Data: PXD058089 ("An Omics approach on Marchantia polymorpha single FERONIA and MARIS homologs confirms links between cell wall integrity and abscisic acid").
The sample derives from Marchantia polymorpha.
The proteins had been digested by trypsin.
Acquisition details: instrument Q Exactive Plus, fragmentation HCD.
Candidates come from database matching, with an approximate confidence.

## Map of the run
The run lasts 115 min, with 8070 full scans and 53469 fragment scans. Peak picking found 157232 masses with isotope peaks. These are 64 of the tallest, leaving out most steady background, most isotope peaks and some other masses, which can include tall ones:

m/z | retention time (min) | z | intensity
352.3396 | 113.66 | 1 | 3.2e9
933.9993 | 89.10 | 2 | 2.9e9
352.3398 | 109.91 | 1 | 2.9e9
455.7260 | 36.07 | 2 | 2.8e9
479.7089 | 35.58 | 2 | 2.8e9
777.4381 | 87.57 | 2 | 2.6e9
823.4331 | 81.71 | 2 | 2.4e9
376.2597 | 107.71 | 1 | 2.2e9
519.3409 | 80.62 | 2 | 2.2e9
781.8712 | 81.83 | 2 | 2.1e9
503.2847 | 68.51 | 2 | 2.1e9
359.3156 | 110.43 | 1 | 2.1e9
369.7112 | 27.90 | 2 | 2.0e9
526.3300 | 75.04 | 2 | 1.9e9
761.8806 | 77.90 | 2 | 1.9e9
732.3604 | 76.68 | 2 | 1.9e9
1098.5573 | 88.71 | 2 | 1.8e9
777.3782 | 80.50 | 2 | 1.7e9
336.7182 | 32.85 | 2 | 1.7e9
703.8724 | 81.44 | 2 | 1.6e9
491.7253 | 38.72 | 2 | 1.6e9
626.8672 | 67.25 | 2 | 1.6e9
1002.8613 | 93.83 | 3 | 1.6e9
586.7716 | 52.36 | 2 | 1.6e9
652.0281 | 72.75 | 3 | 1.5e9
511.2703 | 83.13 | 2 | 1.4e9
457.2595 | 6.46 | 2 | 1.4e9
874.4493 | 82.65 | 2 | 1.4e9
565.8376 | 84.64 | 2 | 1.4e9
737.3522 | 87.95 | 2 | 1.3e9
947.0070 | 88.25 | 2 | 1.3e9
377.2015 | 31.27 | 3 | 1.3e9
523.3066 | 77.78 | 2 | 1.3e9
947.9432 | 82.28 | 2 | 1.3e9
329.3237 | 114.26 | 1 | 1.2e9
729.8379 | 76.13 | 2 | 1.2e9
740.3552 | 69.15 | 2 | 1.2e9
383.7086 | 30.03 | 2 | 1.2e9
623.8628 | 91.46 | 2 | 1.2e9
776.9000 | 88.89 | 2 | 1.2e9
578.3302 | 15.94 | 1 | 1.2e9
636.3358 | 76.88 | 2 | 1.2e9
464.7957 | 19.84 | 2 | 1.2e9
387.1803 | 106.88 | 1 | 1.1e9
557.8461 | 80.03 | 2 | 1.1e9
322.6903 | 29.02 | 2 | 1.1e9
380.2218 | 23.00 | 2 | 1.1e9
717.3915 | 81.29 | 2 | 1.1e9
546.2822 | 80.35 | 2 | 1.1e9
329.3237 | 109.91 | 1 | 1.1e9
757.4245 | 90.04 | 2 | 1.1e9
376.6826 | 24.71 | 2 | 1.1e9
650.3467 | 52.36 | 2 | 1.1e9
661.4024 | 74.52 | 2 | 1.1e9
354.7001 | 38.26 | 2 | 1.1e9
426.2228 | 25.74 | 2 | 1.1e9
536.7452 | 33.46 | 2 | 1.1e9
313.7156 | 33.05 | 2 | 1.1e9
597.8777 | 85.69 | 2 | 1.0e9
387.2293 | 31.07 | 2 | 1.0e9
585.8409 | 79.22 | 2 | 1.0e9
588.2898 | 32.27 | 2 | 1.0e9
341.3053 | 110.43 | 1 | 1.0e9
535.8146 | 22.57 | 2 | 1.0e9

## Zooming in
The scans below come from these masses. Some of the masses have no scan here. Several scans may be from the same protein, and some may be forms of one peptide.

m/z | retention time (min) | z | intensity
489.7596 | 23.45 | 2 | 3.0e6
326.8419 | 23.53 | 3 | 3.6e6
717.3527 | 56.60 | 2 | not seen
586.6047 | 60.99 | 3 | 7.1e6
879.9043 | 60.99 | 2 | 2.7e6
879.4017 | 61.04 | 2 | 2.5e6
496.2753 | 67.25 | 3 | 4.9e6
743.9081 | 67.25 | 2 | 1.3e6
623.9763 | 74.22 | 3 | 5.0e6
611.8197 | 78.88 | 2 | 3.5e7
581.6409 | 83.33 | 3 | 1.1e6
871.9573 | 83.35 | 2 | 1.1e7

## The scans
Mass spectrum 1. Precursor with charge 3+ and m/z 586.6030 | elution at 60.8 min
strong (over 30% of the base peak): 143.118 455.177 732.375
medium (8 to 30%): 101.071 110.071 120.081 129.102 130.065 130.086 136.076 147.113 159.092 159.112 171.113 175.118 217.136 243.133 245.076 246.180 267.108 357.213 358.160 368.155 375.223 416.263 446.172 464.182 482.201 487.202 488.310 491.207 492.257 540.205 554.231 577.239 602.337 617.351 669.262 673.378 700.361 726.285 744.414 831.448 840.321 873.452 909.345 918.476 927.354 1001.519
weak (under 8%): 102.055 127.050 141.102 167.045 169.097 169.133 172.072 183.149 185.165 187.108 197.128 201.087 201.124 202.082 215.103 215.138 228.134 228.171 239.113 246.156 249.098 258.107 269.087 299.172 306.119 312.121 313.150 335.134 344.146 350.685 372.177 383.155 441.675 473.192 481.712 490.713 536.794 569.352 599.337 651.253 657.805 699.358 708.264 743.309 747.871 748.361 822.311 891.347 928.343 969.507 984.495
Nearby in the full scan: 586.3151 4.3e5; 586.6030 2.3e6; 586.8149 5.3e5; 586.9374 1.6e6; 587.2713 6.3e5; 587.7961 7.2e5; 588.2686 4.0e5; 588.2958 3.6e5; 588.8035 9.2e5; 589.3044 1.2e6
Proposed peptide: HETWDGNSVDEIEVK
Match confidence: 99%
Peaks accounted for: 102.06 = Imm-E, 110.07 = Imm-H, 129.10 = y1-H2O, 130.09 = y1-NH3, 147.11 = y1, 159.09 = Imm-W, 159.11 = int SV-CO, 169.10 = int SV-H2O, 172.07 = int GN, 187.11 = int SV, 202.08 = int NS, 215.10 = int VD, 215.14 = int EI-CO, 228.17 = y2-H2O, 239.11 = a2, 243.13 = int EI, 245.08 = int DE, 246.18 = y2, 249.10 = b2-H2O, 267.11 = b2, 335.13 = b5 2+, 344.15 = int VDE, 357.21 = y3-H2O, 358.16 = int DEI, 368.16 = b3, 372.18 = int EIE, 375.22 = y3, 455.18 = b8-H2O 2+, 464.18 = b8 2+, 487.20 = int DEIE, 488.31 = y4, 554.23 = b4, 599.34 = y5-H2O, 617.35 = y5, 651.25 = b5-H2O, 669.26 = b5, 726.29 = b6, 732.38 = y6, 822.31 = b7-H2O, 831.45 = y7, 840.32 = b7, 909.35 = b8-H2O, 918.48 = y8, 927.35 = b8

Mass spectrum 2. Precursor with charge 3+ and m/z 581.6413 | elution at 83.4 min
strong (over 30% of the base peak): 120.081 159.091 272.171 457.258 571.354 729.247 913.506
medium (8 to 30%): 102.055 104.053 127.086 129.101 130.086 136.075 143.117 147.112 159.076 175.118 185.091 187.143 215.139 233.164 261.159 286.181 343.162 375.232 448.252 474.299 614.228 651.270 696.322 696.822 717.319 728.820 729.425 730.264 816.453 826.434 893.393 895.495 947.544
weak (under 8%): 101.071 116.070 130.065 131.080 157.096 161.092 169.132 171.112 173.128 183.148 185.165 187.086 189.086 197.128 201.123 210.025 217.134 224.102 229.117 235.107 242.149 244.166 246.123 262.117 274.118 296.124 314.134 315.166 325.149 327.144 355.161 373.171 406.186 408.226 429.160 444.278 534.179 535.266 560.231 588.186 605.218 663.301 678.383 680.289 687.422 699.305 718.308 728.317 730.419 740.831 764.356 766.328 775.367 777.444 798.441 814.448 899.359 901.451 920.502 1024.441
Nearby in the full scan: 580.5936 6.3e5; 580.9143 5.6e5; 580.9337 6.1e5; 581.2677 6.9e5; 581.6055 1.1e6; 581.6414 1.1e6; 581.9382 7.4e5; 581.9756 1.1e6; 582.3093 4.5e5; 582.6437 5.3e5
Proposed peptide: ASWSDIGLPSGTPVTVR
Match confidence: 99%
Peaks accounted for: 131.08 = a2, 159.08 = b2, 159.09 = Imm-W, 175.12 = y1, 286.18 = y5 2+, 327.14 = b3-H2O, 343.16 = int PSGT, 373.17 = int SDIG, 375.23 = y3, 448.25 = y9-H2O 2+, 457.26 = y9 2+, 474.30 = y4, 571.35 = y5, 699.31 = b7-H2O, 717.32 = b7, 729.43 = y7, 798.44 = y8-H2O, 816.45 = y8, 895.50 = y9-H2O, 913.51 = y9

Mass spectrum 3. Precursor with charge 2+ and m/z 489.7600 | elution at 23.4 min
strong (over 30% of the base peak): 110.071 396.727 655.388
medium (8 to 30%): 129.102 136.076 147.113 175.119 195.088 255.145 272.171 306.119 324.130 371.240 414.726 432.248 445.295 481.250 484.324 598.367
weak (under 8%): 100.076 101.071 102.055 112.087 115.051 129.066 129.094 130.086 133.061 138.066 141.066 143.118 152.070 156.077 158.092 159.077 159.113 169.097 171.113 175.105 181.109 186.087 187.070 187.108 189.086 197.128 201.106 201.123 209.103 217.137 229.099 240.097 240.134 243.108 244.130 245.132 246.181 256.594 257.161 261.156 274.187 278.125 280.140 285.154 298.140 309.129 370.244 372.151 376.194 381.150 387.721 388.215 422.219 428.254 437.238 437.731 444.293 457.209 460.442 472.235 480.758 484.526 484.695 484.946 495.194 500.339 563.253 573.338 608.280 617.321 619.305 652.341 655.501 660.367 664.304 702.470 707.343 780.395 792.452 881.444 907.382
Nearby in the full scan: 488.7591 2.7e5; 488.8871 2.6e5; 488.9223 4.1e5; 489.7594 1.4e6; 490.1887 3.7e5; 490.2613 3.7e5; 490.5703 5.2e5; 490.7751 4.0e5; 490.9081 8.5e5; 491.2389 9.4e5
Proposed peptide: DAHGNLVPR
Match confidence: 99%
Peaks accounted for: 110.07 = Imm-H, 112.09 = Imm-R-NH3, 158.09 = y1-NH3, 159.08 = a2, 175.12 = y1, 181.11 = int AH-CO, 187.07 = b2, 195.09 = int HG, 197.13 = int VP, 209.10 = int AH, 255.15 = y2-NH3, 272.17 = y2, 285.15 = int GNL, 306.12 = b3-H2O, 309.13 = int HGN, 324.13 = b3, 371.24 = y3, 381.15 = b4, 388.22 = y7-NH3 2+, 396.73 = y7 2+, 432.25 = y8 2+, 480.76 = parent-H2O 2+, 481.25 = parent-NH3 2+, 484.32 = y4, 495.19 = b5, 598.37 = y5, 608.28 = b6, 655.39 = y6, 707.34 = b7, 792.45 = y7

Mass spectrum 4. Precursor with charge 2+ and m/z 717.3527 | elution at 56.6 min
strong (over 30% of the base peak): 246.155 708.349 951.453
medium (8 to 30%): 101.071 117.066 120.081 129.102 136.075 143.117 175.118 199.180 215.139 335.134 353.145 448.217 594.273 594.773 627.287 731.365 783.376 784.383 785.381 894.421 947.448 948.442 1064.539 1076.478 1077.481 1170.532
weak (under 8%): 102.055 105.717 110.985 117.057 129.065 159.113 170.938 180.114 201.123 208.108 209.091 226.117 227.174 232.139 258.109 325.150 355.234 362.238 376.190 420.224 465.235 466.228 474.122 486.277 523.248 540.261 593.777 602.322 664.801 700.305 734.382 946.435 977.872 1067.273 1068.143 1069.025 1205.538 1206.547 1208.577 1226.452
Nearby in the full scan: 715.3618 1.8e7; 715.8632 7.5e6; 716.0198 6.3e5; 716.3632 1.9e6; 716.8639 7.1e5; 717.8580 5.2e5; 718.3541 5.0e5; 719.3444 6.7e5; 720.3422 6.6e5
Proposed peptide: QPGSLGYEIQDAR
Match confidence: 99%
Peaks accounted for: 101.07 = a1, 102.06 = Imm-E, 136.08 = Imm-Y, 175.12 = y1, 201.12 = int SL, 208.11 = b2-H2O, 209.09 = b2-NH3, 226.12 = b2, 246.16 = y2, 353.15 = b4-NH3, 466.23 = b5-NH3, 523.25 = b6-NH3, 602.32 = y5, 708.35 = parent-H2O 2+, 731.37 = y6, 894.42 = y7, 951.45 = y8, 1064.54 = y9, 1170.53 = b11-H2O, 1208.58 = y11

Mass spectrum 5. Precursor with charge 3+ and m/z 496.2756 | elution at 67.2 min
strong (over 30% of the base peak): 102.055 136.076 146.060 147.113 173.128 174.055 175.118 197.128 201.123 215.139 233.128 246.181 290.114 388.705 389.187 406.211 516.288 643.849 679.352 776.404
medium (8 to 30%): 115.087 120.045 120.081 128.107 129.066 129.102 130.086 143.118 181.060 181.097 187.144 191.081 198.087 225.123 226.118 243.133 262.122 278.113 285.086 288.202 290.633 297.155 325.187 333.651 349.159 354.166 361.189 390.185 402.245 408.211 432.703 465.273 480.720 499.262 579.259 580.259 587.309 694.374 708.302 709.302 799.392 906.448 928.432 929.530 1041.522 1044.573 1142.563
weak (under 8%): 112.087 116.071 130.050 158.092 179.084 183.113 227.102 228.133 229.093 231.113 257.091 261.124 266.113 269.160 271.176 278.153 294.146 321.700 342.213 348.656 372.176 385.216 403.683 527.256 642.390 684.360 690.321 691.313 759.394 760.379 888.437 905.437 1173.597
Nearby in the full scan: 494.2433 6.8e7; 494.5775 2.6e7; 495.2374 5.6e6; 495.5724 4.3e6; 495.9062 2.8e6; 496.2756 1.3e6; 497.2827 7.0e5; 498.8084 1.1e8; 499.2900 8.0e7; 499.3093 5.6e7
Proposed peptide: VTLEDGLIREDVK
Match confidence: 99%
Peaks accounted for: 102.06 = Imm-E, 112.09 = Imm-R-NH3, 129.10 = y1-H2O, 130.09 = y1-NH3, 147.11 = y1, 173.13 = a2, 183.11 = b2-H2O, 201.12 = b2, 246.18 = y2, 465.27 = y8 2+, 587.31 = y10 2+, 643.85 = y11 2+, 694.37 = y12 2+, 1044.57 = y9

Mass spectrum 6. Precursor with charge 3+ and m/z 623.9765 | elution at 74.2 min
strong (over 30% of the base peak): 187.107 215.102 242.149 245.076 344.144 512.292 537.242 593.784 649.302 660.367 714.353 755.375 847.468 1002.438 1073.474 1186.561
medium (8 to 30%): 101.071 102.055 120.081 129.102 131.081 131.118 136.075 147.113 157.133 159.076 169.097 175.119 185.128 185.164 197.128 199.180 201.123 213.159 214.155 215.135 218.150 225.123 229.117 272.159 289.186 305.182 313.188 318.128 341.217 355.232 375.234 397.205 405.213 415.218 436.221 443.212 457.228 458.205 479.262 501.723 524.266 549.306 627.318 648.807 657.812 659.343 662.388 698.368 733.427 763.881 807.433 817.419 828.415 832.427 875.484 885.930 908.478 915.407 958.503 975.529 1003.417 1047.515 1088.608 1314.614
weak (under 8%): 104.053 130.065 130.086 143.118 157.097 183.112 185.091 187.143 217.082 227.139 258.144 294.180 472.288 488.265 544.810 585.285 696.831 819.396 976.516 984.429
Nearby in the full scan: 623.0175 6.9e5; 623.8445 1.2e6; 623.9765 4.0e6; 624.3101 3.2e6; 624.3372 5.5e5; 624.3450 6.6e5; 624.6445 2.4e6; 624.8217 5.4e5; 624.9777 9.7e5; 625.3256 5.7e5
Proposed peptide: VDEVLQLASC[Carbamidomethyl]GADHSIR
Match confidence: 99%
Peaks accounted for: 101.07 = Imm-Q, 102.06 = Imm-E, 157.13 = int LA-CO, 175.12 = y1, 183.11 = int SI-H2O, 185.13 = int LA, 185.16 = int VL-CO, 187.11 = a2, 201.12 = int SI, 213.16 = int VL, 214.16 = int LQ-CO, 215.10 = b2, 217.08 = int DE-CO, 229.12 = int EV, 242.15 = int LQ, 245.08 = int DE, 313.19 = int QLA, 341.22 = int VLQ, 344.14 = b3, 355.23 = int LQL, 375.23 = y3, 415.22 = a4, 443.21 = b4, 457.23 = int DEVL, 458.21 = y8 2+, 501.72 = y9 2+, 512.29 = y4, 537.24 = y10 2+, 593.78 = y11 2+, 627.32 = y5, 648.81 = y12-H2O 2+, 649.30 = y12-NH3 2+, 657.81 = y12 2+, 714.35 = y13 2+, 755.38 = y7, 763.88 = y14 2+, 828.42 = y15 2+, 885.93 = y16 2+, 915.41 = y8, 984.43 = y9-H2O, 1002.44 = y9, 1073.47 = y10, 1186.56 = y11, 1314.61 = y12
Likely also present: SALQNALLMSAK, charge 2, m/z 623.85; its peaks: 147.11 = y1, 159.08 = b2, 218.15 = y2, 272.16 = b3, 305.18 = y3, 436.22 = y4, 549.31 = y5, 662.39 = y6, 733.43 = y7, 847.47 = y8, 975.53 = y9, 1088.61 = y10

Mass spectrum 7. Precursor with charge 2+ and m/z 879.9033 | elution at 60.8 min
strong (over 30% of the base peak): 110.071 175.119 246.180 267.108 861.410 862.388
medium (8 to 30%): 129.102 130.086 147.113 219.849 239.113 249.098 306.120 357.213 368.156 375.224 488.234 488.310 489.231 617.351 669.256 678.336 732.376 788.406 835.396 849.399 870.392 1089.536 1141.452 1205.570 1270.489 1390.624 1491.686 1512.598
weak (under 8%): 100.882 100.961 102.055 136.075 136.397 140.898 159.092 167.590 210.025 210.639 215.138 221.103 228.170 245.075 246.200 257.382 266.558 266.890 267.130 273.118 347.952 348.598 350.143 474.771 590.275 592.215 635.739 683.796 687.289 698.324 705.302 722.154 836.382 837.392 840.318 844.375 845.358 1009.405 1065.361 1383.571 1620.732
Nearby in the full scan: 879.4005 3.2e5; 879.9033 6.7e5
Proposed peptide: HETWDGNSVDEIEVK at M+1
Match confidence: 99%
Peaks accounted for: 102.06 = Imm-E, 110.07 = Imm-H, 129.10 = y1-H2O, 130.09 = y1-NH3, 147.11 = y1, 159.09 = Imm-W, 228.17 = y2-H2O, 239.11 = a2, 245.08 = int DE, 246.18 = y2, 249.10 = b2-H2O, 267.11 = b2, 350.14 = b3-H2O, 357.21 = y3-H2O, 368.16 = b3, 375.22 = y3, 488.31 = y4, 617.35 = y5, 669.26 = b5, 732.38 = y6, 840.32 = b7, 870.39 = parent-H2O 2+, 1009.41 = b9-NH3, 1089.54 = y10, 1141.45 = b10, 1270.49 = b11, 1383.57 = b12, 1390.62 = y12, 1491.69 = y13, 1512.60 = b13, 1620.73 = y14

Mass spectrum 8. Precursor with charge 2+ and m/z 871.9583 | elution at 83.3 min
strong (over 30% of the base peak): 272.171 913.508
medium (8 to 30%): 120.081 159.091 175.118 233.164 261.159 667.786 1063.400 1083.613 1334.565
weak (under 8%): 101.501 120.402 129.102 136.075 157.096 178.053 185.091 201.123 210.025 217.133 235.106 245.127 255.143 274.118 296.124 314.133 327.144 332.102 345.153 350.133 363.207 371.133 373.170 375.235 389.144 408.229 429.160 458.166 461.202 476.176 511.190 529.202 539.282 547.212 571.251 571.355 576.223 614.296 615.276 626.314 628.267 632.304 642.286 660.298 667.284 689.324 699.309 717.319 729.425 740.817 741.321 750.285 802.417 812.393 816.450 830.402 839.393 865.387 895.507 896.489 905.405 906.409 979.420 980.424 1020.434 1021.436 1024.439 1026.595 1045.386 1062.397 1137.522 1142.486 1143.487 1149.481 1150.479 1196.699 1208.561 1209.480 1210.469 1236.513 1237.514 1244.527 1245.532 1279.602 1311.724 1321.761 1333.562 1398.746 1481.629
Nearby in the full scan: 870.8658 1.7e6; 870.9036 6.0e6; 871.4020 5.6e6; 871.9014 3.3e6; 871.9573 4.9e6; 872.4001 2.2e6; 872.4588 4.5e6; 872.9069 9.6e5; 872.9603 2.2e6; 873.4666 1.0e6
The same neutral mass as scan 2, in a different charge state and at about the same time. The peaks in common include that scan's b7, y1, y3, y5, y7, y8 and y9.
Proposed peptide: ASWSDIGLPSGTPVTVR
Match confidence: 99%
Peaks accounted for: 159.09 = Imm-W, 175.12 = y1, 327.14 = b3-H2O, 345.15 = b3, 371.13 = int WSD-H2O, 373.17 = int SDIG, 375.24 = y3, 389.14 = int WSD, 476.18 = int SWSD, 529.20 = b5-H2O, 539.28 = int PSGTPV, 547.21 = b5, 571.36 = y5, 632.30 = a6, 642.29 = b6-H2O, 660.30 = b6, 689.32 = a7, 699.31 = b7-H2O, 717.32 = b7, 729.43 = y7, 812.39 = b8-H2O, 816.45 = y8, 830.40 = b8, 896.49 = y9-NH3, 913.51 = y9, 1026.60 = y10, 1083.61 = y11, 1196.70 = y12, 1311.72 = y13, 1398.75 = y14

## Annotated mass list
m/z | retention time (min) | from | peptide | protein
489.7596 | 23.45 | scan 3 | DAHGNLVPR | Alpha-galactosidase (A0A176WG39)
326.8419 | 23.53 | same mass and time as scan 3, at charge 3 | DAHGNLVPR | Alpha-galactosidase (A0A176WG39)
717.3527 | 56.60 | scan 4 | QPGSLGYEIQDAR | Alpha-galactosidase (A0A176WG39)
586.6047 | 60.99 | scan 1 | HETWDGNSVDEIEVK | Alpha-galactosidase (A0A176WG39)
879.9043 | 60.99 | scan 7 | HETWDGNSVDEIEVK at M+1 | Alpha-galactosidase (A0A176WG39)
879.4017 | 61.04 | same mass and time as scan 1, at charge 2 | HETWDGNSVDEIEVK | Alpha-galactosidase (A0A176WG39)
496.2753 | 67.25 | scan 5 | VTLEDGLIREDVK | Elongator complex protein 2 (A0A176VFK8)
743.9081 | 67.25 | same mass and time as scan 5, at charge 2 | VTLEDGLIREDVK | Elongator complex protein 2 (A0A176VFK8)
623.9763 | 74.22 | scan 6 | VDEVLQLASC[Carbamidomethyl]GADHSIR | Elongator complex protein 2 (A0A176VFK8)
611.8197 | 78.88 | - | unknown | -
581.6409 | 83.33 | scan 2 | ASWSDIGLPSGTPVTVR | Alpha-galactosidase (A0A176WG39)
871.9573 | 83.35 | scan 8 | ASWSDIGLPSGTPVTVR | Alpha-galactosidase (A0A176WG39)

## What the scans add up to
- Scans 1, 2, 3, 4, 7 and 8: 4 peptides of Alpha-galactosidase (AXG93_1793s1220, A0A176WG39). These scans cover residues 207-215, 251-263, 467-483 and 488-502 of its 525 residues.
- Scans 5 and 6: 2 peptides of Elongator complex protein 2 (AXG93_1847s1490, A0A176VFK8). These scans cover residues 537-549 and 881-897 of its 904 residues.